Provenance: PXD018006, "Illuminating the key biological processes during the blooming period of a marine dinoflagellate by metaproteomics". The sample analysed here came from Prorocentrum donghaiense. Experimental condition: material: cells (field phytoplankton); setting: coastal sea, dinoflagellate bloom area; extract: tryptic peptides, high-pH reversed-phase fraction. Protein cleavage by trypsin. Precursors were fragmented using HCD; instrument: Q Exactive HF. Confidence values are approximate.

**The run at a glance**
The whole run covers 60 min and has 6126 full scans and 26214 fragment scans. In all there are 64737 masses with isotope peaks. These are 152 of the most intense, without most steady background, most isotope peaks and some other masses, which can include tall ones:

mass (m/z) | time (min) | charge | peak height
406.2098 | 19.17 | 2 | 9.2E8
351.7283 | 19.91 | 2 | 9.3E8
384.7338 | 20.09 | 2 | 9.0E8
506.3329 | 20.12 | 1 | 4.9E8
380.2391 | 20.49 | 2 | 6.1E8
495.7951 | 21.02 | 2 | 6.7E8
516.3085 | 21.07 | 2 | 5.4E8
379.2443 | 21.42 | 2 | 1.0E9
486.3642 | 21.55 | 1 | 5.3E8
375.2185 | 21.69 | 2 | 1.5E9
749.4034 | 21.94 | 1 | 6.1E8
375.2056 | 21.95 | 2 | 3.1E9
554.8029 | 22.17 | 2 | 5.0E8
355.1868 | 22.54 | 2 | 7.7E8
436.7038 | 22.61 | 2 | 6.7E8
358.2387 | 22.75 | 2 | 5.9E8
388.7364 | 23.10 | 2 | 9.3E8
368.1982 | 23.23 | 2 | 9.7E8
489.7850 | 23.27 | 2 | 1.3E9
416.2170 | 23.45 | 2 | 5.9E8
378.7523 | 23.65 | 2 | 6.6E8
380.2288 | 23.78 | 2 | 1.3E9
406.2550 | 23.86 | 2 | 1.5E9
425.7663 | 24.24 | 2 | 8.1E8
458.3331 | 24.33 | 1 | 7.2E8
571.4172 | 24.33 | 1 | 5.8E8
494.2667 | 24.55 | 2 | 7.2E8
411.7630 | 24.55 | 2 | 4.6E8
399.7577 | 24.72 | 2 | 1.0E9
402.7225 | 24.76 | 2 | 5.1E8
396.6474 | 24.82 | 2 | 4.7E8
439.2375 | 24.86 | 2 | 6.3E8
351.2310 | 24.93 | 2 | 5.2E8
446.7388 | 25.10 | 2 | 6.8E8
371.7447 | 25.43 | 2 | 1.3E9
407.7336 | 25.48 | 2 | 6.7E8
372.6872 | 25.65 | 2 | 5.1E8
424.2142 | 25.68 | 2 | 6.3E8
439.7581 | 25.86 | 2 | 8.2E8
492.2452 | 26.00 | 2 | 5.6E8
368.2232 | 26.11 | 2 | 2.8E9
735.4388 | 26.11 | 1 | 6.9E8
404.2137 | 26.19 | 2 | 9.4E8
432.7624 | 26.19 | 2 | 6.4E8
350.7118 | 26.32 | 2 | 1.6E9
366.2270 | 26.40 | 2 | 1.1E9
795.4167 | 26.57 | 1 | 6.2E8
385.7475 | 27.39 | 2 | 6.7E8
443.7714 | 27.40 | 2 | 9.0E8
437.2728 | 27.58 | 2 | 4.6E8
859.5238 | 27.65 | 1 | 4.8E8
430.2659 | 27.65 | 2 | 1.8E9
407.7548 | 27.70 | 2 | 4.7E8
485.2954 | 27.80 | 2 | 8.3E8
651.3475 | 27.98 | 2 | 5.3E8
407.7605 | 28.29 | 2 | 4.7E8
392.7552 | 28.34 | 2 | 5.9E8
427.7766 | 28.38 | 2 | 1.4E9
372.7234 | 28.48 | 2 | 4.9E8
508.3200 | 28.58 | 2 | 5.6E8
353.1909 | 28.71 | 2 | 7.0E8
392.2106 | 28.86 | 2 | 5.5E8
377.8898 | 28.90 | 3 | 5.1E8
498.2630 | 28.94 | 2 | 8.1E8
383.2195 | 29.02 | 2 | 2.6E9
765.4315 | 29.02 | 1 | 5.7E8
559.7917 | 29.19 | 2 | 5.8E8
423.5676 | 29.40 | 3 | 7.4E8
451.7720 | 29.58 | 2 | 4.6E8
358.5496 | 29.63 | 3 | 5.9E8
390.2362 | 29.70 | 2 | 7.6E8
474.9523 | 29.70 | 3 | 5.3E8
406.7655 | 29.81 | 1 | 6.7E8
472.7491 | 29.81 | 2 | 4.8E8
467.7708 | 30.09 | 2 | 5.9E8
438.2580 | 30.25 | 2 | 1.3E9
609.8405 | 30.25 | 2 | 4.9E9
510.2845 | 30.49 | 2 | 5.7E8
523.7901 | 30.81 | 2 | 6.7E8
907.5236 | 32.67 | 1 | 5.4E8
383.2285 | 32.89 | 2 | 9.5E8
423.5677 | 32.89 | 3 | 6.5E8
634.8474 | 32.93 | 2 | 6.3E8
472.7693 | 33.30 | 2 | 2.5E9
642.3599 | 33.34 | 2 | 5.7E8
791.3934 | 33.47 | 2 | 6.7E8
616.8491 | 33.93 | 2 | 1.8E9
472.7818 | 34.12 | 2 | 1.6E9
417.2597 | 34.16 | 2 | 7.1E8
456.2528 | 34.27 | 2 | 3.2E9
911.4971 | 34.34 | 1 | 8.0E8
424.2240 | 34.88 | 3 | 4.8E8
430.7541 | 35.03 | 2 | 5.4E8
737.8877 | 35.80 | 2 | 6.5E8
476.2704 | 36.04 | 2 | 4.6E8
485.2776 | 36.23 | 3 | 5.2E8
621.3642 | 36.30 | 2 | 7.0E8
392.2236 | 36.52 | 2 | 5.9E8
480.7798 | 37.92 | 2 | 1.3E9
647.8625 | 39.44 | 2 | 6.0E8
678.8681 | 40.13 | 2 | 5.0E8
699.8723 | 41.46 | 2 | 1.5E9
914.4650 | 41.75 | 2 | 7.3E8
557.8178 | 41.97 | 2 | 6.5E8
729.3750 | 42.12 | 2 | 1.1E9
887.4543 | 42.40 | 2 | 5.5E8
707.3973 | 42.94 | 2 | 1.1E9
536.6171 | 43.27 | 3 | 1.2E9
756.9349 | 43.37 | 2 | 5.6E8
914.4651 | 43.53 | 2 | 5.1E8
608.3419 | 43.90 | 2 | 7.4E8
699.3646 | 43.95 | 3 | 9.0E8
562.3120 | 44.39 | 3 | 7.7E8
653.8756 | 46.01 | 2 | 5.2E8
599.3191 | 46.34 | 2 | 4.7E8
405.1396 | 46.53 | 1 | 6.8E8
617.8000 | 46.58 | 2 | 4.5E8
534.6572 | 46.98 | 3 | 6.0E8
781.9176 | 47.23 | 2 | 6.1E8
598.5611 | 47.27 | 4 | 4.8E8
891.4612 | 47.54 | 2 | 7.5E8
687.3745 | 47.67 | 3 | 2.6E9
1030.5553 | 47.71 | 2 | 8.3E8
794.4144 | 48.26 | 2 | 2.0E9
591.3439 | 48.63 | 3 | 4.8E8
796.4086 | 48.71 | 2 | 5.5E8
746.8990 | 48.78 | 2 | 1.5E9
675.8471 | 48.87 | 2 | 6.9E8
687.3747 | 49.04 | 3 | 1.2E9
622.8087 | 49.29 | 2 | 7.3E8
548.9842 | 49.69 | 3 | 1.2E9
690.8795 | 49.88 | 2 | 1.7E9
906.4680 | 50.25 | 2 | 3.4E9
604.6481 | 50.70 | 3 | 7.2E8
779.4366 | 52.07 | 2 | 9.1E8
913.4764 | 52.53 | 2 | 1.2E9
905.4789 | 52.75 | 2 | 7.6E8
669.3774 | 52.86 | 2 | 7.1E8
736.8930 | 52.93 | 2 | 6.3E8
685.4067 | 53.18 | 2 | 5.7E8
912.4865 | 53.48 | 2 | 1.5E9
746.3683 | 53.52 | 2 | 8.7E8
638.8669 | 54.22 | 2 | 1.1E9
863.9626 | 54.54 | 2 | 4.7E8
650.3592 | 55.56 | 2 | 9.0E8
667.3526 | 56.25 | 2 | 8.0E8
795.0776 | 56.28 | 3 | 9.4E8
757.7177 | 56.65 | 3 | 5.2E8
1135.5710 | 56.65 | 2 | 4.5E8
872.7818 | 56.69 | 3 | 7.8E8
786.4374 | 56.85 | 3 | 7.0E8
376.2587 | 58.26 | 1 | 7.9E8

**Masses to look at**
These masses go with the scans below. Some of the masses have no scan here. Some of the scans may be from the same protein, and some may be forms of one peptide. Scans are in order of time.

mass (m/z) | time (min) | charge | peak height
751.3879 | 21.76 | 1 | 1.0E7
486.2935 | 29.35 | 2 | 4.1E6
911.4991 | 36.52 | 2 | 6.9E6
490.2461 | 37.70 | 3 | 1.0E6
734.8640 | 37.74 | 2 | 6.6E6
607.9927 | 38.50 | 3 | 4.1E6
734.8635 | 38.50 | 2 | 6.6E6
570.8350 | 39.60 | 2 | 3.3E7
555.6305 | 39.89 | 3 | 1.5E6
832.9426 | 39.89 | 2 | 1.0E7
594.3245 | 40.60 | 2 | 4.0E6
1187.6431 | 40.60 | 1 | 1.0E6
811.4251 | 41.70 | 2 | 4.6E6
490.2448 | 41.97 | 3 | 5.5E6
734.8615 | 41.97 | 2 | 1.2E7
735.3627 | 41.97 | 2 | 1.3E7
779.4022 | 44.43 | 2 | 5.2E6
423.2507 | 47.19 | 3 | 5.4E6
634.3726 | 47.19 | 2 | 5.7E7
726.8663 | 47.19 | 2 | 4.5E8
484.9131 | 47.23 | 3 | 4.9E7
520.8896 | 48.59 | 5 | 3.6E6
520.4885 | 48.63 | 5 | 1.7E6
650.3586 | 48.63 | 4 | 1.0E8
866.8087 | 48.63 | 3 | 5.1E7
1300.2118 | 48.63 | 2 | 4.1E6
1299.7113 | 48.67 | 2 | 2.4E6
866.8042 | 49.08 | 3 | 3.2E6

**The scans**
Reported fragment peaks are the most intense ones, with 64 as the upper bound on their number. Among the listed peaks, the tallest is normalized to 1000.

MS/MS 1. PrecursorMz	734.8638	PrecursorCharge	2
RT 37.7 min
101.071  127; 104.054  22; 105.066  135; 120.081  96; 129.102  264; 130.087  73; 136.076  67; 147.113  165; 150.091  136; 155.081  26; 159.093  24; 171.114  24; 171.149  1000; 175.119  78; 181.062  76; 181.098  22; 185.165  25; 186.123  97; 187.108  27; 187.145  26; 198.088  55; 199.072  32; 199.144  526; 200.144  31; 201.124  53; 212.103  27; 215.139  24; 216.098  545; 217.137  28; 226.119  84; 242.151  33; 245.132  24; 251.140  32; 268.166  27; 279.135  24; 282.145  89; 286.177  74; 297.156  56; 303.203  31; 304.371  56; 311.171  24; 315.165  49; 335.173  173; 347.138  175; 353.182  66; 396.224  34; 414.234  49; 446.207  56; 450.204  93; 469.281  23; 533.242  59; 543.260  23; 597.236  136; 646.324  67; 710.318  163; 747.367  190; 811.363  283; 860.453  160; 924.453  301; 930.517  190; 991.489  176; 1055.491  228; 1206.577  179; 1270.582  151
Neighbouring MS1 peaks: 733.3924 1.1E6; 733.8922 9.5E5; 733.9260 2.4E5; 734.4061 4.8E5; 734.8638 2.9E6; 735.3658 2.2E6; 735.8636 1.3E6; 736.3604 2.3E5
Suggested sequence: VVSQMLTLM[Oxidation]DGMK - very high
Ions assigned:
* 101.071 = imm Q
* 104.054 = imm M
* 129.102 = y1-18
* 130.087 = y1-17
* 147.113 = y1
* 171.149 = a2
* 187.108 = int VS
* 187.145 = int LT-28
* 198.088 = int SQ-18
* 199.144 = b2
* 200.144 = b2 13C
* 215.139 = int LT
* 216.098 = int SQ
* 217.137 = int ML-28
* 245.132 = int ML
* 268.166 = b3-18
* 286.177 = b3
* 297.156 = int VSQ-18
* 315.165 = int VSQ
* 335.173 = y3
* 347.138 = int SQM
* 396.224 = b4-18
* 414.234 = b4
* 446.207 = int VSQM
* 450.204 = y4
* 533.242 = y5-64
* 597.236 = y5
* 646.324 = y6-64
* 710.318 = y6
* 747.367 = y7-64
* 811.363 = y7
* 860.453 = y8-64
* 924.453 = y8
* 991.489 = y9-64
* 1055.491 = y9
* 1206.577 = y11-64
* 1270.582 = y11

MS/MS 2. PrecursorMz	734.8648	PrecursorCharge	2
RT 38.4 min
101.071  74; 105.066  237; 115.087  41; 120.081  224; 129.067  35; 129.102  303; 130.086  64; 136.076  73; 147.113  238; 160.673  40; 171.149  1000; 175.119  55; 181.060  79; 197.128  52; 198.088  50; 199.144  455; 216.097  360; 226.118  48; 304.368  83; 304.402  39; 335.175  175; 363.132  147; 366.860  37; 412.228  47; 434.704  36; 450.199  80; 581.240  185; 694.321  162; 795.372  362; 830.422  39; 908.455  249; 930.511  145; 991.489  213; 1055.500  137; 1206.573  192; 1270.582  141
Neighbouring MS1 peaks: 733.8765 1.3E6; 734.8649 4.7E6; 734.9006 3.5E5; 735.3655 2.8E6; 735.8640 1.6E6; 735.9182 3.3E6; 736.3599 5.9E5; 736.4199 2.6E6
The same precursor as scan 1. A modification may sit on another residue here, which would move the fragments between the two sites. Recurring here: that scan's b2, y1, y3, y4, y9 and y11.
Suggested sequence: VVSQM[Oxidation]LTLMDGMK - very high
Ions assigned:
* 101.071 = imm Q
* 129.102 = y1-18
* 130.086 = y1-17
* 147.113 = y1
* 171.149 = a2
* 198.088 = int SQ-18
* 199.144 = b2
* 216.097 = int SQ
* 335.175 = y3
* 363.132 = int SQM[Oxidation]
* 450.199 = y4
* 581.240 = y5
* 694.321 = y6
* 795.372 = y7
* 908.455 = y8
* 991.489 = y9-64
* 1055.500 = y9
* 1270.582 = y11

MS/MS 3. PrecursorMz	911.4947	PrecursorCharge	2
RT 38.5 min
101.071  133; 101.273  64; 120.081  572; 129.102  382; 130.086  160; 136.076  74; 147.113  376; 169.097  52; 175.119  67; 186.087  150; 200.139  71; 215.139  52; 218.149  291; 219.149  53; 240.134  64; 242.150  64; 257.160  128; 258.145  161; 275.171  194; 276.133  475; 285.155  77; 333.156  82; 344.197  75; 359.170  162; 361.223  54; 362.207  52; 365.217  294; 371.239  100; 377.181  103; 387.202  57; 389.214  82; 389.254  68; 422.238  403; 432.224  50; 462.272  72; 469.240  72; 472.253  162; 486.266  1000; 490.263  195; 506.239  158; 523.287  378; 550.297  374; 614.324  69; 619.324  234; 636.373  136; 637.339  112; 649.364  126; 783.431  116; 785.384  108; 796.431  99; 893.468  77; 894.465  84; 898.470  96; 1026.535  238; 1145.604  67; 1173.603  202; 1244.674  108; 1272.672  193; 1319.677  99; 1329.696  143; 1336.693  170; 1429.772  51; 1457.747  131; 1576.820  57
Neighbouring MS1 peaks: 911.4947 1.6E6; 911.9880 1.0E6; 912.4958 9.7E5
Suggested sequence: RLTN[Deamidated]QGNLQFVGQFAK - high
Ions assigned:
* 101.071 = imm Q
* 120.081 = imm F
* 129.102 = y1-18
* 130.086 = y1-17
* 147.113 = y1
* 186.087 = int QG
* 200.139 = y2-18
* 215.139 = int LT
* 218.149 = y2
* 242.150 = int LQ
* 276.133 = int QF
* 285.155 = int GNL
* 333.156 = int GQF
* 365.217 = y3
* 371.239 = b3
* 389.214 = int LQF
* 432.224 = int QFVG
* 469.240 = b4-17
* 486.266 = b4
* 550.297 = y5
* 614.324 = b5
* 649.364 = y6
* 785.384 = b7
* 796.431 = y7
* 898.470 = b8
* 1026.535 = b9
* 1145.604 = a10
* 1173.603 = b10
* 1244.674 = a11
* 1272.672 = b11
* 1319.677 = y12-17
* 1329.696 = b12
* 1336.693 = y12
* 1457.747 = b13

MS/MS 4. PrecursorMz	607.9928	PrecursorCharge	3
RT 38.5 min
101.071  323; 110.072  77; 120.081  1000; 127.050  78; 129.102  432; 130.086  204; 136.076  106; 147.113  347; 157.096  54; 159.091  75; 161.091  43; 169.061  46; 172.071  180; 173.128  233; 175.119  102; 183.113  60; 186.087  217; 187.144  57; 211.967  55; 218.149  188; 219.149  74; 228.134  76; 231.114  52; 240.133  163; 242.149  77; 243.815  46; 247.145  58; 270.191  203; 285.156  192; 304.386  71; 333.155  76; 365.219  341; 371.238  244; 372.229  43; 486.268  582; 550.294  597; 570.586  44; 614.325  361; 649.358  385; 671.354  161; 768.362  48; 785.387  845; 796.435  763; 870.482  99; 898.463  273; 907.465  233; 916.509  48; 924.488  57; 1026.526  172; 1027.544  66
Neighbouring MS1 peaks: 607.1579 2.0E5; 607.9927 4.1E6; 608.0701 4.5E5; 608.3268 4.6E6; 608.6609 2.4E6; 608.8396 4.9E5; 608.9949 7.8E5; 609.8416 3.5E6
The same neutral mass as scan 3, at another charge and at about the same time. Shared peaks include scan 3's b8, b9, y1, y2, y3, y5, y6 and y7.
Suggested sequence: RLTN[Deamidated]QGNLQFVGQFAK - high
Ions assigned:
* 101.071 = imm Q
* 120.081 = imm F
* 129.102 = y1-18
* 130.086 = y1-17
* 147.113 = y1
* 157.096 = int VG
* 172.071 = int GN
* 183.113 = y3(2+)
* 186.087 = int QG
* 218.149 = y2
* 228.134 = int NL
* 242.149 = int LQ
* 247.145 = y4(2+)
* 270.191 = b2
* 285.156 = int GNL
* 333.155 = int GQF
* 365.219 = y3
* 371.238 = b3
* 486.268 = b4
* 550.294 = y5
* 614.325 = b5
* 649.358 = y6
* 671.354 = b6
* 768.362 = b7-17
* 785.387 = b7
* 796.435 = y7
* 898.463 = b8
* 907.465 = y8-17
* 924.488 = y8
* 1026.526 = b9

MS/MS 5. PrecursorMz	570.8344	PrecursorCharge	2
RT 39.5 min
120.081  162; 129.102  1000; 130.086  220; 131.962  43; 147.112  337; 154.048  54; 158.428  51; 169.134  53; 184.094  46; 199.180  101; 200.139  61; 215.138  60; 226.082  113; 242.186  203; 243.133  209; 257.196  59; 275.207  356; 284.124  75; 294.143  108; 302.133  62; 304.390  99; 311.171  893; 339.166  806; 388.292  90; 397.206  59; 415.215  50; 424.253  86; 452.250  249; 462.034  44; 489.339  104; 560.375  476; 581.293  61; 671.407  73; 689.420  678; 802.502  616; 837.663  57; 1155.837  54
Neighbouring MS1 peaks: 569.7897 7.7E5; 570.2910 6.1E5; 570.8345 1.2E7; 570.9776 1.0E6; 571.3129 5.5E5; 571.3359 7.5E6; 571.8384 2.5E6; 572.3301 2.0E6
Suggested sequence: [Gln->pyro-Glu]-QNILEATLKK - very high
Ions assigned:
* 129.102 = y1-18
* 130.086 = y1-17
* 147.112 = y1
* 215.138 = int TL
* 226.082 = b2
* 242.186 = int LK
* 243.133 = int LE
* 257.196 = y2-18
* 275.207 = y2
* 284.124 = int EAT-18
* 302.133 = int EAT
* 311.171 = a3
* 339.166 = b3
* 388.292 = y3
* 415.215 = int LEAT
* 424.253 = a4
* 452.250 = b4
* 489.339 = y4
* 560.375 = y5
* 581.293 = b5
* 671.407 = y6-18
* 689.420 = y6
* 802.502 = y7

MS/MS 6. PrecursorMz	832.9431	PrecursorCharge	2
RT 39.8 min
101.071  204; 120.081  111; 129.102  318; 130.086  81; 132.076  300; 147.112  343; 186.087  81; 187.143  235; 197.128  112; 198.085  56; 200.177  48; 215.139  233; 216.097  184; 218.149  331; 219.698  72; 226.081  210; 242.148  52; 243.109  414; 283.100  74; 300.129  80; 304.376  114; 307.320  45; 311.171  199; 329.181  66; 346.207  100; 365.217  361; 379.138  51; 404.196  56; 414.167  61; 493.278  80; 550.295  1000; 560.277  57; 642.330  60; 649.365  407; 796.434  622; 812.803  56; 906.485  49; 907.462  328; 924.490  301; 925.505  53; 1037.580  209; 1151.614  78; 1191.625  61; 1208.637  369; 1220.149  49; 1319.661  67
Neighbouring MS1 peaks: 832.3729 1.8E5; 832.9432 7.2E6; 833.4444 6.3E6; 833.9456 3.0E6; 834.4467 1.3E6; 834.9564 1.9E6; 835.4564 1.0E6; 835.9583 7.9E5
Relative to scan 4, this peptide measures about 157.08 Da lighter. The peaks in common include that scan's y1, y2, y3, y5, y6, y7 and y8. Shifted by that mass: that scan's b4 to 329.181 (b3 here).
Suggested sequence: LTNQGNLQFVGQFAK - very high
Ions assigned:
* 101.071 = imm Q
* 120.081 = imm F
* 129.102 = y1-18
* 130.086 = y1-17
* 147.112 = y1
* 186.087 = int QG
* 187.143 = a2
* 197.128 = b2-18
* 198.085 = int TN-18
* 215.139 = b2
* 216.097 = int TN
* 218.149 = y2
* 242.148 = int LQ
* 243.109 = int NQ
* 300.129 = int NQG
* 311.171 = b3-18
* 329.181 = b3
* 365.217 = y3
* 493.278 = y4
* 550.295 = y5
* 649.365 = y6
* 796.434 = y7
* 907.462 = y8-17
* 924.490 = y8
* 1037.580 = y9
* 1151.614 = y10
* 1191.625 = y11-17
* 1208.637 = y11
* 1319.661 = y12-17

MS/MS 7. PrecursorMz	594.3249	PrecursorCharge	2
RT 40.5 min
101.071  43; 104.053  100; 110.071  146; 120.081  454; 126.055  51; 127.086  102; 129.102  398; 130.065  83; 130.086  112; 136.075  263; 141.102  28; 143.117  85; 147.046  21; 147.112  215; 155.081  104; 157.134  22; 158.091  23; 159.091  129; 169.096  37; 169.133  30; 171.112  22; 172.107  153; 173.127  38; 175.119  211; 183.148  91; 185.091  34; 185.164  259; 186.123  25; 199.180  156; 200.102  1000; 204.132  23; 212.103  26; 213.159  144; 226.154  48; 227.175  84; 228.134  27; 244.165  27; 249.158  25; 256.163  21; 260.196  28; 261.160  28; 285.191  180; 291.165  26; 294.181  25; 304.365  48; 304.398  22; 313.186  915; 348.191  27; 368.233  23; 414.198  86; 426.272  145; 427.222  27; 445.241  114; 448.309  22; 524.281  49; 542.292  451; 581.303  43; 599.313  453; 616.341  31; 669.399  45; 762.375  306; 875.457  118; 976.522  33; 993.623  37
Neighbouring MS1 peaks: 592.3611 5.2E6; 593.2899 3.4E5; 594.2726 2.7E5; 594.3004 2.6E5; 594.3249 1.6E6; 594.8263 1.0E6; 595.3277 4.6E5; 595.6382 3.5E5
Suggested sequence: [Carbamyl]-GVLLYGPPGSGK - high
Ions assigned:
* 127.086 = int GP-28
* 129.102 = y1-18
* 130.086 = y1-17
* 136.075 = imm Y
* 147.112 = y1
* 155.081 = int GP
* 172.107 = a2
* 185.164 = int VL-28
* 186.123 = y2-18
* 199.180 = int LL-28
* 200.102 = b2
* 204.132 = y2
* 213.159 = int VL
* 227.175 = int LL
* 285.191 = a3
* 291.165 = y3
* 313.186 = b3
* 348.191 = y4
* 426.272 = b4
* 445.241 = y5
* 524.281 = y6-18
* 542.292 = y6
* 581.303 = y7-18
* 599.313 = y7
* 762.375 = y8
* 875.457 = y9

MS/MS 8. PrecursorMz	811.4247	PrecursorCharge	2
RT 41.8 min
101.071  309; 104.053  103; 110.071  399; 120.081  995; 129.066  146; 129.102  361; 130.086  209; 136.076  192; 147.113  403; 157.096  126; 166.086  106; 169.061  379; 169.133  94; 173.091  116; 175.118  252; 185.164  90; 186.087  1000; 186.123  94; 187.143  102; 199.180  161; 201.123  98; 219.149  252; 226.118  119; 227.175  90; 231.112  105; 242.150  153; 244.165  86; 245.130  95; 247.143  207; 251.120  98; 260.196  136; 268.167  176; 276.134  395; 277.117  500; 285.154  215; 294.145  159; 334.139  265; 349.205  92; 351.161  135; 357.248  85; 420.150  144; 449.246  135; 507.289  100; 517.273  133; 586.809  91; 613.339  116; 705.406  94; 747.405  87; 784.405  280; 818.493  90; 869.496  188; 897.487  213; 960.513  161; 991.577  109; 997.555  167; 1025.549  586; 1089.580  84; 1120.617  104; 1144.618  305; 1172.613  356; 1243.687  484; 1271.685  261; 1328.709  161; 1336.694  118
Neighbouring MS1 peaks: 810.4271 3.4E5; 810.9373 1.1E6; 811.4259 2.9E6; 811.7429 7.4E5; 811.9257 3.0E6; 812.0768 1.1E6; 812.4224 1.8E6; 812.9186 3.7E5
Suggested sequence: RLTNQGNLQFVGQF - very high
Ions assigned:
* 101.071 = imm Q
* 120.081 = imm F
* 166.086 = y1
* 276.134 = y2-18
* 277.117 = y2-17
* 285.154 = int GNL
* 294.145 = y2
* 334.139 = y3-17
* 351.161 = y3
* 449.246 = b8(2+)
* 586.809 = b10(2+)
* 613.339 = b5
* 784.405 = b7
* 869.496 = a8
* 897.487 = b8
* 997.555 = a9
* 1025.549 = b9
* 1144.618 = a10
* 1172.613 = b10
* 1243.687 = a11
* 1271.685 = b11
* 1328.709 = b12

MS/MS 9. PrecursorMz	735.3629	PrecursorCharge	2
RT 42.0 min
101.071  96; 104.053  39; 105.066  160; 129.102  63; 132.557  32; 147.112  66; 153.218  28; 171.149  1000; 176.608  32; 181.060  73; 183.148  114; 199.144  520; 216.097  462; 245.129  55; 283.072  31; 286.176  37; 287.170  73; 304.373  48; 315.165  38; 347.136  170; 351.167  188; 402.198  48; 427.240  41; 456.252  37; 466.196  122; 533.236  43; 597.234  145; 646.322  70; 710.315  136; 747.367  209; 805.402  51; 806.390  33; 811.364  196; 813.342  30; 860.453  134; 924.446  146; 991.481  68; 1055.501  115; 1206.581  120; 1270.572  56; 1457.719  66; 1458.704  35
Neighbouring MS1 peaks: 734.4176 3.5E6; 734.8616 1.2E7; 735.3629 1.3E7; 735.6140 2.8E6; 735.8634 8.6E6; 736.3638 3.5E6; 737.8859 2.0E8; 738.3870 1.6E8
Suggested sequence: VVSQMLTLMDGM[Oxidation]K picked at isotope +1 - very high
Ions assigned:
* 101.071 = imm Q
* 104.053 = imm M
* 129.102 = y1-18
* 147.112 = y1
* 171.149 = a2
* 199.144 = b2
* 216.097 = int SQ
* 245.129 = int ML
* 286.176 = b3
* 287.170 = y3-64
* 315.165 = int VSQ
* 347.136 = int SQM
* 351.167 = y3
* 402.198 = y4-64
* 466.196 = y4
* 533.236 = y5-64
* 597.234 = y5
* 646.322 = y6-64
* 710.315 = y6
* 747.367 = y7-64
* 811.364 = y7
* 860.453 = y8-64
* 924.446 = y8
* 1055.501 = y9
* 1206.581 = y11-64
* 1270.572 = y11

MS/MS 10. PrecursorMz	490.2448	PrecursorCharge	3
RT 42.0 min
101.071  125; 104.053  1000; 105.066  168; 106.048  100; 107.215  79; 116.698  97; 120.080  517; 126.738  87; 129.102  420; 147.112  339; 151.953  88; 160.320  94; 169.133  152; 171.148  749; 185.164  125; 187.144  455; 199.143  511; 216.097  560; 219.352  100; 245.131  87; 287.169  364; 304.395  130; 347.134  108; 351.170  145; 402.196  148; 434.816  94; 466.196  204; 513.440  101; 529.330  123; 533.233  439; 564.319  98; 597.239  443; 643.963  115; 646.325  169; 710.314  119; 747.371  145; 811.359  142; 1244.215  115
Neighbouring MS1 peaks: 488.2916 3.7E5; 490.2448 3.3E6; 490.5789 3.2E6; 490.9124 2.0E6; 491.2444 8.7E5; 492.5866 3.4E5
The same neutral mass as scan 1, in a different charge state, but 4 min later. A modification may sit on another residue here, which would move the fragments between the two sites. Shared peaks include scan 1's b2, y1, y5, y6 and y7.
Suggested sequence: VVSQMLTLMDGM[Oxidation]K - very high
Ions assigned:
* 101.071 = imm Q
* 104.053 = imm M
* 129.102 = y1-18
* 147.112 = y1
* 171.148 = a2
* 199.143 = b2
* 216.097 = int SQ
* 245.131 = int ML
* 287.169 = y3-64
* 351.170 = y3
* 402.196 = y4-64
* 466.196 = y4
* 533.233 = y5-64
* 597.239 = y5
* 710.314 = y6
* 747.371 = y7-64
* 811.359 = y7

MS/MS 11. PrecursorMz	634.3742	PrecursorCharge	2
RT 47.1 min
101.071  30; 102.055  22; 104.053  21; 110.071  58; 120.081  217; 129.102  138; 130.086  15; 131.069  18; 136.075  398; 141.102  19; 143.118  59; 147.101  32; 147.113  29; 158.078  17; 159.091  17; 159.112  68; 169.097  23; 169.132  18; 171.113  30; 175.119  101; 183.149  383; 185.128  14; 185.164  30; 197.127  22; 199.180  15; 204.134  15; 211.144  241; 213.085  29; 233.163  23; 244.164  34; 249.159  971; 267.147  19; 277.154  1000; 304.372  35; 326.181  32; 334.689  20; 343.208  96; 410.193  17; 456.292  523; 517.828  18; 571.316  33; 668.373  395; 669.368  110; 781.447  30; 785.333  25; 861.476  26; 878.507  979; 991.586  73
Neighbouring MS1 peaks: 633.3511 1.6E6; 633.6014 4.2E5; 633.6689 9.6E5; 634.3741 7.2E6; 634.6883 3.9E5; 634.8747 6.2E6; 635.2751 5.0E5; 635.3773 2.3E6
Suggested sequence: IYIPLPDLPAR - very high
Ions assigned:
* 136.075 = imm Y
* 141.102 = int PA-28
* 169.097 = int PA
* 175.119 = y1
* 183.149 = int IP-28
* 211.144 = int IP
* 213.085 = int PD
* 249.159 = a2
* 277.154 = b2
* 326.181 = y3-17
* 334.689 = y6(2+)
* 343.208 = y3
* 456.292 = y4
* 571.316 = y5
* 668.373 = y6
* 861.476 = y8-17
* 878.507 = y8
* 991.586 = y9

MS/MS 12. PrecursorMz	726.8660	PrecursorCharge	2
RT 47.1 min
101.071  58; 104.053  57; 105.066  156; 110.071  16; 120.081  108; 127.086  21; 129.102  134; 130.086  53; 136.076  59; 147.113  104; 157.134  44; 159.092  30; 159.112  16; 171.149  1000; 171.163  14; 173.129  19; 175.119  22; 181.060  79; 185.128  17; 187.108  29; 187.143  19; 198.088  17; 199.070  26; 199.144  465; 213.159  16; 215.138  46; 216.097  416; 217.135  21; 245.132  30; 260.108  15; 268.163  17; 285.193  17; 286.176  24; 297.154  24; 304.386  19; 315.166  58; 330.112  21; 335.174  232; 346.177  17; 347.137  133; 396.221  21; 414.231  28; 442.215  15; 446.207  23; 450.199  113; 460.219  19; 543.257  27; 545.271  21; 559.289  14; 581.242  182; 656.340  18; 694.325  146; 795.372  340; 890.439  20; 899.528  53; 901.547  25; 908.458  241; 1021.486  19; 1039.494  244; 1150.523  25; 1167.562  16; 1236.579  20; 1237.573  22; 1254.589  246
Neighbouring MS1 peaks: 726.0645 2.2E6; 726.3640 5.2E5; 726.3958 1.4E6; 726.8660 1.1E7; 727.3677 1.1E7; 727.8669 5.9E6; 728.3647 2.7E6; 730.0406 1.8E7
Against scan 10, this peptide measures about 16.00 Da lighter. The peaks in common include that scan's b2 and y1. Shifted by that mass: scan 10's y3 to 335.174, y4 to 450.199, y5 to 581.242, y6 to 694.325, y7 to 795.372.
Suggested sequence: VVSQMLTLMDGMK - very high
Ions assigned:
* 101.071 = imm Q
* 104.053 = imm M
* 129.102 = y1-18
* 130.086 = y1-17
* 147.113 = y1
* 159.112 = int VS-28
* 171.149 = a2
* 187.108 = int VS
* 187.143 = int LT-28
* 198.088 = int SQ-18
* 199.144 = b2
* 215.138 = int LT
* 216.097 = int SQ
* 217.135 = int ML-28
* 245.132 = int ML
* 260.108 = int QM
* 268.163 = b3-18
* 286.176 = b3
* 297.154 = int VSQ-18
* 315.166 = int VSQ
* 335.174 = y3
* 346.177 = int MLT
* 347.137 = int SQM
* 396.221 = b4-18
* 414.231 = b4
* 446.207 = int VSQM
* 450.199 = y4
* 460.219 = int SQML
* 545.271 = b5
* 581.242 = y5
* 694.325 = y6
* 795.372 = y7
* 890.439 = y8-18
* 908.458 = y8
* 1021.486 = y9-18
* 1039.494 = y9
* 1150.523 = y10-17
* 1167.562 = y10
* 1236.579 = y11-18
* 1237.573 = y11-18 13C
* 1254.589 = y11

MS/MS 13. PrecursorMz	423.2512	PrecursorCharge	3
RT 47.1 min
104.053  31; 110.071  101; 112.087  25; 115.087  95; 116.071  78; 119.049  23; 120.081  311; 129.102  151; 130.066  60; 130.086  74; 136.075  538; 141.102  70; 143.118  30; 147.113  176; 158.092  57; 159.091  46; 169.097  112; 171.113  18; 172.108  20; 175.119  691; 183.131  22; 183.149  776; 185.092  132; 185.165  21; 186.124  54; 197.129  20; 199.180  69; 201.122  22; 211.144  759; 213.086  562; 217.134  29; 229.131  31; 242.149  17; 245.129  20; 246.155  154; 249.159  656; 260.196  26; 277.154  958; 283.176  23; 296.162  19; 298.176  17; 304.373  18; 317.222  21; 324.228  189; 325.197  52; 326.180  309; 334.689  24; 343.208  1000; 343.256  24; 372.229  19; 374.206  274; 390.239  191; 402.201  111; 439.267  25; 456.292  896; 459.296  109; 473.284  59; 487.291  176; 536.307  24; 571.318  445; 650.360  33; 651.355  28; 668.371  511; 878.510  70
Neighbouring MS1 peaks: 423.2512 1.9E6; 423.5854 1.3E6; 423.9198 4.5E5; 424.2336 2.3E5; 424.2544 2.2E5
Same neutral mass as scan 11, at another charge and at about the same time. The peaks in common include that scan's b2, y1, y3, y4, y5, y6, y6(2+) and y8.
Suggested sequence: IYIPLPDLPAR - very high
Ions assigned:
* 112.087 = imm R-17
* 136.075 = imm Y
* 141.102 = int PA-28
* 158.092 = y1-17
* 169.097 = int PA
* 172.108 = y3(2+)
* 175.119 = y1
* 183.149 = int IP-28
* 185.092 = int PD-28
* 211.144 = int IP
* 213.086 = int PD
* 229.131 = y2-17
* 246.155 = y2
* 249.159 = a2
* 277.154 = b2
* 324.228 = int IPL
* 325.197 = y3-18
* 326.180 = y3-17
* 334.689 = y6(2+)
* 343.208 = y3
* 372.229 = b3-18
* 374.206 = int YIP
* 390.239 = b3
* 439.267 = y4-17
* 456.292 = y4
* 459.296 = a4
* 487.291 = b4
* 536.307 = int PLPDL
* 571.318 = y5
* 650.360 = y6-18
* 668.371 = y6
* 878.510 = y8

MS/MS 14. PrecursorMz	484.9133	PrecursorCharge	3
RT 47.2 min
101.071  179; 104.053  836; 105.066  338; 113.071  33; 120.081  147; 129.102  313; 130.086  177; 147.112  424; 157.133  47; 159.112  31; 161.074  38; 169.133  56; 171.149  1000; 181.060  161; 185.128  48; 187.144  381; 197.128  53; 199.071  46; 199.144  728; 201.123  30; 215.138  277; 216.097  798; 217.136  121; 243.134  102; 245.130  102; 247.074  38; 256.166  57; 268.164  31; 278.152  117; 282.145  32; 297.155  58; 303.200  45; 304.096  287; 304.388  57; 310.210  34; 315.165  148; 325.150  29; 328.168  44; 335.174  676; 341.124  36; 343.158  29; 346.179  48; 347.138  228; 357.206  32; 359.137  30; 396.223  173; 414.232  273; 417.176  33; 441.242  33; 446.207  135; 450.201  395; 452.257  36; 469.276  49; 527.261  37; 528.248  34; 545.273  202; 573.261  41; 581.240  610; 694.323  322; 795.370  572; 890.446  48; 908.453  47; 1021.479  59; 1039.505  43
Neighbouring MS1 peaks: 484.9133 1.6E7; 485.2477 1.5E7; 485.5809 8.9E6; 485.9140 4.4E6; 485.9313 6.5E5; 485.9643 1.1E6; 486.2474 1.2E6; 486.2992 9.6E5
Same neutral mass as scan 12, at another charge and at about the same time. Shared peaks include scan 12's b5, y1, y3, y4, y5, y6, y7 and y8.
Suggested sequence: VVSQMLTLMDGMK - very high
Ions assigned:
* 101.071 = imm Q
* 104.053 = imm M
* 129.102 = y1-18
* 130.086 = y1-17
* 147.112 = y1
* 171.149 = a2
* 187.144 = int LT-28
* 197.128 = int LT-18
* 199.144 = b2
* 215.138 = int LT
* 216.097 = int SQ
* 217.136 = int ML-28
* 245.130 = int ML
* 247.074 = int MD
* 268.164 = b3-18
* 278.152 = y2
* 297.155 = int VSQ-18
* 304.096 = int MDG
* 315.165 = int VSQ
* 328.168 = int MLT-18
* 335.174 = y3
* 346.179 = int MLT
* 347.138 = int SQM
* 396.223 = b4-18
* 414.232 = b4
* 417.176 = int LMDG
* 446.207 = int VSQM
* 450.201 = y4
* 527.261 = b5-18
* 528.248 = b5-17
* 545.273 = b5
* 581.240 = y5
* 694.323 = y6
* 795.370 = y7
* 890.446 = y8-18
* 908.453 = y8
* 1021.479 = y9-18

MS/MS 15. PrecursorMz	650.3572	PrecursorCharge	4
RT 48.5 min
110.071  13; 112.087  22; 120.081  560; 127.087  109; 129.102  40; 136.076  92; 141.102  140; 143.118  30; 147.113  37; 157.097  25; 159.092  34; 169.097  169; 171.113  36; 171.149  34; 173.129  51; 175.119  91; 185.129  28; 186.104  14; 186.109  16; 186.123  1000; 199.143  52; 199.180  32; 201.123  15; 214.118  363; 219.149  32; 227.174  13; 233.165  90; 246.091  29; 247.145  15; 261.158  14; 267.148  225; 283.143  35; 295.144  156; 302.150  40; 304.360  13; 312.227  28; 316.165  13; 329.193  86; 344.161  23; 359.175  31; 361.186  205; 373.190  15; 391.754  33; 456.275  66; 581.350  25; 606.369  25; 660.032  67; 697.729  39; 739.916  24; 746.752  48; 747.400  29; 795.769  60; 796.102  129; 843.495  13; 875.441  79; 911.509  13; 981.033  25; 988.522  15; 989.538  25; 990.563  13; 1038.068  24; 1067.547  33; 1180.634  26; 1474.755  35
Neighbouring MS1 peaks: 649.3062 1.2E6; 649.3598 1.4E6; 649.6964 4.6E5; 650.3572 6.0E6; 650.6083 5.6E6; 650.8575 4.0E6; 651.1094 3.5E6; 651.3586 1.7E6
Suggested sequence: NVFFIGATNRPELLDEALLRPGR - high
Ions assigned:
* 112.087 = imm R-17
* 120.081 = imm F
* 143.118 = int IG-28
* 171.113 = int IG
* 175.119 = y1
* 185.129 = int AL
* 186.123 = a2
* 199.180 = int LL-28
* 214.118 = b2
* 219.149 = int VF-28
* 227.174 = int LL
* 233.165 = int FI-28
* 247.145 = int VF
* 261.158 = int FI
* 267.148 = int FF-28
* 295.144 = int FF
* 329.193 = y3
* 344.161 = b3-17
* 361.186 = b3
* 391.754 = y7(2+)
* 456.275 = y8(2+)
* 581.350 = y5-17
* 660.032 = y18(3+)
* 697.729 = y19(3+)
* 739.916 = y13(2+)
* 746.752 = y20(3+)
* 795.769 = y21(3+)
* 796.102 = y21(3+) 13C
* 981.033 = y18-17(2+)
* 989.538 = y18(2+)

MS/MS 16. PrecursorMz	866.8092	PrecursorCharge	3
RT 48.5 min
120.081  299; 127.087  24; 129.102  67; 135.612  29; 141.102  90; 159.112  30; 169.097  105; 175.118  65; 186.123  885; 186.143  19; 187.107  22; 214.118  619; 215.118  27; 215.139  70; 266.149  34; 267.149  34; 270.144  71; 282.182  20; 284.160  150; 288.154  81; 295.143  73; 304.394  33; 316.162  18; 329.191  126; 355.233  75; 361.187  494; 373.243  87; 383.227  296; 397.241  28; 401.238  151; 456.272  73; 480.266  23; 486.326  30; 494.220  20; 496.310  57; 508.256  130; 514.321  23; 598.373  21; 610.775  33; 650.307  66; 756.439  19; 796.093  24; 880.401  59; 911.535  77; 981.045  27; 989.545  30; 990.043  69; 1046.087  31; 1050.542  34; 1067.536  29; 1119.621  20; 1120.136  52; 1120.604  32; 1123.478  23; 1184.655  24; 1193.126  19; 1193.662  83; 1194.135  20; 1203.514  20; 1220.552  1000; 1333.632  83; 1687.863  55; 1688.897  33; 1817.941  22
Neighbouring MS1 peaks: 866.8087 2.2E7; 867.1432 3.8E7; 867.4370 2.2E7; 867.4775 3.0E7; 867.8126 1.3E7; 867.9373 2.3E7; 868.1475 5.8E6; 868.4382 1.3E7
The same neutral mass as scan 15, in a different charge state and at about the same time. Recurring here: scan 15's b2, b3, y1, y3, y8(2+) and y18(2+).
Suggested sequence: NVFFIGATNRPELLDEALLRPGR - high
Ions assigned:
* 120.081 = imm F
* 175.118 = y1
* 186.123 = a2
* 214.118 = b2
* 267.149 = int FF-28
* 295.143 = int FF
* 329.191 = y3
* 361.187 = b3
* 456.272 = y8(2+)
* 508.256 = b4
* 598.373 = y5
* 911.535 = y8
* 981.045 = y18-17(2+)
* 989.545 = y18(2+)
* 990.043 = y18(2+) 13C
* 1046.087 = y19(2+)
* 1119.621 = y20(2+)
* 1120.604 = b10
* 1184.655 = y21-17(2+)
* 1687.863 = b15

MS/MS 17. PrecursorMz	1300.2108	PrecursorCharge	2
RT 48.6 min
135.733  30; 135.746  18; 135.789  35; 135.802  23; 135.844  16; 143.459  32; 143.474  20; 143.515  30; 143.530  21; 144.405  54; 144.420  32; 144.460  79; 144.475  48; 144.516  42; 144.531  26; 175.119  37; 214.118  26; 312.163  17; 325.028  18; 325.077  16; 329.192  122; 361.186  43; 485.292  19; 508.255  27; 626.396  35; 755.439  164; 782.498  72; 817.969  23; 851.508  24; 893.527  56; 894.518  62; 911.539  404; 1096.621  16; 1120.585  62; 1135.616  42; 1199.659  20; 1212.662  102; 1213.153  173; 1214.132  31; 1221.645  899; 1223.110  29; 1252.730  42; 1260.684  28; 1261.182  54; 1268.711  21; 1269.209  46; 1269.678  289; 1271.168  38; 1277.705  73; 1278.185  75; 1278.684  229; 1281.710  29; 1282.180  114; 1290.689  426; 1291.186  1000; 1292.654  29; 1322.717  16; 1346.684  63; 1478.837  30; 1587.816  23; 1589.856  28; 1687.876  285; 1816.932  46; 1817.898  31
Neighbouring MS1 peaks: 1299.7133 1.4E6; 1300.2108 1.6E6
Suggested sequence: NVFFIGATNRPELLDEALLRPGR picked at isotope +1 - very high
Ions assigned:
* 175.119 = y1
* 214.118 = b2
* 312.163 = y3-17
* 329.192 = y3
* 361.186 = b3
* 485.292 = y4
* 508.255 = b4
* 782.498 = y7
* 817.969 = y14(2+)
* 893.527 = y8-18
* 894.518 = y8-17
* 911.539 = y8
* 1120.585 = b10
* 1135.616 = b20(2+)
* 1212.662 = b22(2+)
* 1213.153 = b22(2+) 13C
* 1252.730 = y11
* 1291.186 = precursor-17(2+)
* 1346.684 = b12
* 1478.837 = y13
* 1687.876 = b15
* 1816.932 = b16

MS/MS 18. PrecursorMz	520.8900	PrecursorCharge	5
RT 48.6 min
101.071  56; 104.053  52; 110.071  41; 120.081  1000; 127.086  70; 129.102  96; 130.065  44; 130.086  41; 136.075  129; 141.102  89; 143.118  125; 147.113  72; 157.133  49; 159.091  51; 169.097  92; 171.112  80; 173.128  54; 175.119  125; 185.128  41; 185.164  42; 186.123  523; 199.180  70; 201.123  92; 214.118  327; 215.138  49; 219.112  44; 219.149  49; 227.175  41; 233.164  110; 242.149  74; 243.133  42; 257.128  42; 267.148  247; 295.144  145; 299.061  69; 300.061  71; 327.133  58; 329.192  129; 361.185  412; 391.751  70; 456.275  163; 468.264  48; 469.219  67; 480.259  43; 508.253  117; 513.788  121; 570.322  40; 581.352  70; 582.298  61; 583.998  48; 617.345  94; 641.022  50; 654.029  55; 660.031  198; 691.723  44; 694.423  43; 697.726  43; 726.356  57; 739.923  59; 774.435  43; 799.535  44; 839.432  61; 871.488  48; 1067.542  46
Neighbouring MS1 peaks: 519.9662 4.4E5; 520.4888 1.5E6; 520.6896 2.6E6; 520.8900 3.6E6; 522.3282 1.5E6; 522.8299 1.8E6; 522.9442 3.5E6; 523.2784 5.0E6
Suggested sequence: NVFFIGATNRPELLDEALLRPGR picked at isotope +2 - very high
Ions assigned:
* 120.081 = imm F
* 143.118 = int IG-28
* 157.133 = int AL-28
* 171.112 = int IG
* 175.119 = y1
* 185.128 = int AL
* 186.123 = a2
* 199.180 = int LL-28
* 214.118 = b2
* 215.138 = int EL-28
* 227.175 = int LL
* 242.149 = int IGA
* 243.133 = int EL
* 267.148 = int FF-28
* 295.144 = int FF
* 329.192 = y3
* 361.185 = b3
* 391.751 = y7(2+)
* 456.275 = y8(2+)
* 468.264 = y4-17
* 480.259 = a4
* 508.253 = b4
* 513.788 = y9(2+)
* 570.322 = y10(2+)
* 581.352 = y5-17
* 617.345 = y16(3+)
* 641.022 = y17(3+)
* 660.031 = y18(3+)
* 694.423 = y6-17
* 697.726 = y19(3+)
* 739.923 = y13(2+)

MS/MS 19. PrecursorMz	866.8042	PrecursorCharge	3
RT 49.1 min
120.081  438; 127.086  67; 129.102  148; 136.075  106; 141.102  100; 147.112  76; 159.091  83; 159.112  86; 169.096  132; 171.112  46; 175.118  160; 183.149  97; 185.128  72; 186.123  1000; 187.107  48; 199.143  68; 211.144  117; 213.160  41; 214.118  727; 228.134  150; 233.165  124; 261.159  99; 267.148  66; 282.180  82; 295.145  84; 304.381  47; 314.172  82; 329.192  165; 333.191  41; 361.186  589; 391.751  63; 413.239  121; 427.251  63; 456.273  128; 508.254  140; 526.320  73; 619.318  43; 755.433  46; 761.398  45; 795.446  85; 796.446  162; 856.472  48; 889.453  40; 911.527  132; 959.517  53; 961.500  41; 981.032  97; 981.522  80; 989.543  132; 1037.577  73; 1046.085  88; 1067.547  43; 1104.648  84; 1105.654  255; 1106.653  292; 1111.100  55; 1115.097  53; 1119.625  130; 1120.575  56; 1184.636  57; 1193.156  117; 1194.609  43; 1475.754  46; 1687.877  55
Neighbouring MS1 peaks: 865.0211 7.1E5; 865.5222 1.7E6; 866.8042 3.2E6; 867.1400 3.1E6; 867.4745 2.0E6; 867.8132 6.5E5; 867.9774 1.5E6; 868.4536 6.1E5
Same neutral mass as scan 15, in a different charge state. Shared peaks include scan 15's b2, b3, y1, y3, y7(2+), y8(2+) and y18(2+).
Suggested sequence: NVFFIGATNRPELLDEALLRPGR - high
Ions assigned:
* 120.081 = imm F
* 171.112 = int IG
* 175.118 = y1
* 185.128 = int AL
* 186.123 = a2
* 214.118 = b2
* 233.165 = int FI-28
* 261.159 = int FI
* 267.148 = int FF-28
* 295.145 = int FF
* 314.172 = int EAL
* 329.192 = y3
* 333.191 = a3
* 361.186 = b3
* 391.751 = y7(2+)
* 427.251 = int EALL
* 456.273 = y8(2+)
* 508.254 = b4
* 981.032 = y18-17(2+)
* 989.543 = y18(2+)
* 1037.577 = y19-17(2+)
* 1046.085 = y19(2+)
* 1111.100 = y20-17(2+)
* 1119.625 = y20(2+)
* 1184.636 = y21-17(2+)
* 1193.156 = y21(2+)
* 1687.877 = b15

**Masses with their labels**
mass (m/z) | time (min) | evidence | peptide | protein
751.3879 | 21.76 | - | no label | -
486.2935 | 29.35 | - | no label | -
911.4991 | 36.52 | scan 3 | RLTN[Deamidated]QGNLQFVGQFAK | GTP-binding nuclear protein (A0ABN9YB24)
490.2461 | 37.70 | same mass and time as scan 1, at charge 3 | VVSQMLTLM[Oxidation]DGMK | Uncharacterized protein (A0ABN9WXZ5)
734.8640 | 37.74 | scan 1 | VVSQMLTLM[Oxidation]DGMK | Uncharacterized protein (A0ABN9WXZ5)
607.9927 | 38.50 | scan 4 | RLTN[Deamidated]QGNLQFVGQFAK | GTP-binding nuclear protein (A0ABN9YB24)
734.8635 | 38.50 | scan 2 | VVSQM[Oxidation]LTLMDGMK | Uncharacterized protein (A0ABN9WXZ5)
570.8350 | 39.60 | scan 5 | [Gln->pyro-Glu]-QNILEATLKK | Uncharacterized protein (A0ABN9WXZ5)
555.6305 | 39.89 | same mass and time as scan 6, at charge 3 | LTNQGNLQFVGQFAK | GTP-binding nuclear protein (A0ABN9YB24)
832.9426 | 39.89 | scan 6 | LTNQGNLQFVGQFAK | GTP-binding nuclear protein (A0ABN9YB24)
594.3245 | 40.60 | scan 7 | [Carbamyl]-GVLLYGPPGSGK | Uncharacterized protein (A0ABN9WXZ5)
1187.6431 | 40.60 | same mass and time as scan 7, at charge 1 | [Carbamyl]-GVLLYGPPGSGK | Uncharacterized protein (A0ABN9WXZ5)
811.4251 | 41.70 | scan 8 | RLTNQGNLQFVGQF | GTP-binding nuclear protein (A0ABN9YB24)
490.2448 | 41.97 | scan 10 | VVSQMLTLMDGM[Oxidation]K | Uncharacterized protein (A0ABN9WXZ5)
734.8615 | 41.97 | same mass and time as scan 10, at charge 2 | VVSQMLTLMDGM[Oxidation]K | Uncharacterized protein (A0ABN9WXZ5)
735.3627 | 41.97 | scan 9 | VVSQMLTLMDGM[Oxidation]K picked at isotope +1 | Uncharacterized protein (A0ABN9WXZ5)
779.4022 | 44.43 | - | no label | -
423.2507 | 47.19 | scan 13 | IYIPLPDLPAR | Uncharacterized protein (A0ABN9WXZ5)
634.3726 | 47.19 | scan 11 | IYIPLPDLPAR | Uncharacterized protein (A0ABN9WXZ5)
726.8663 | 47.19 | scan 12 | VVSQMLTLMDGMK | Uncharacterized protein (A0ABN9WXZ5)
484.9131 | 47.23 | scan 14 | VVSQMLTLMDGMK | Uncharacterized protein (A0ABN9WXZ5)
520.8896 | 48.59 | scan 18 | NVFFIGATNRPELLDEALLRPGR picked at isotope +2 | Uncharacterized protein (A0ABN9WXZ5)
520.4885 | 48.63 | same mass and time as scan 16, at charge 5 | NVFFIGATNRPELLDEALLRPGR | Uncharacterized protein (A0ABN9WXZ5)
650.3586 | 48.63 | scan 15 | NVFFIGATNRPELLDEALLRPGR | Uncharacterized protein (A0ABN9WXZ5)
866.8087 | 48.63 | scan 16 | NVFFIGATNRPELLDEALLRPGR | Uncharacterized protein (A0ABN9WXZ5)
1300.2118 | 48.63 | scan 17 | NVFFIGATNRPELLDEALLRPGR picked at isotope +1 | Uncharacterized protein (A0ABN9WXZ5)
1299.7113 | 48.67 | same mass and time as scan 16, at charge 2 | NVFFIGATNRPELLDEALLRPGR | Uncharacterized protein (A0ABN9WXZ5)
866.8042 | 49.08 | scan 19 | NVFFIGATNRPELLDEALLRPGR | Uncharacterized protein (A0ABN9WXZ5)

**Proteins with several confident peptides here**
- Scans 1, 2, 5, 7, 9, 10, 11, 12, 13, 14, 15, 16, 17, 18 and 19: 5 peptides of Uncharacterized protein (PCOR1329_LOCUS71602, A0ABN9WXZ5, Prorocentrum cordatum). These scans cover residues 238-249, 322-334, 617-639 and 644-664 of its 796 residues.
- Scans 3, 4, 6 and 8: 3 peptides of GTP-binding nuclear protein (PCOR1329_LOCUS83399, A0ABN9YB24, Prorocentrum cordatum). These scans cover residues 162-177 of its 210 residues.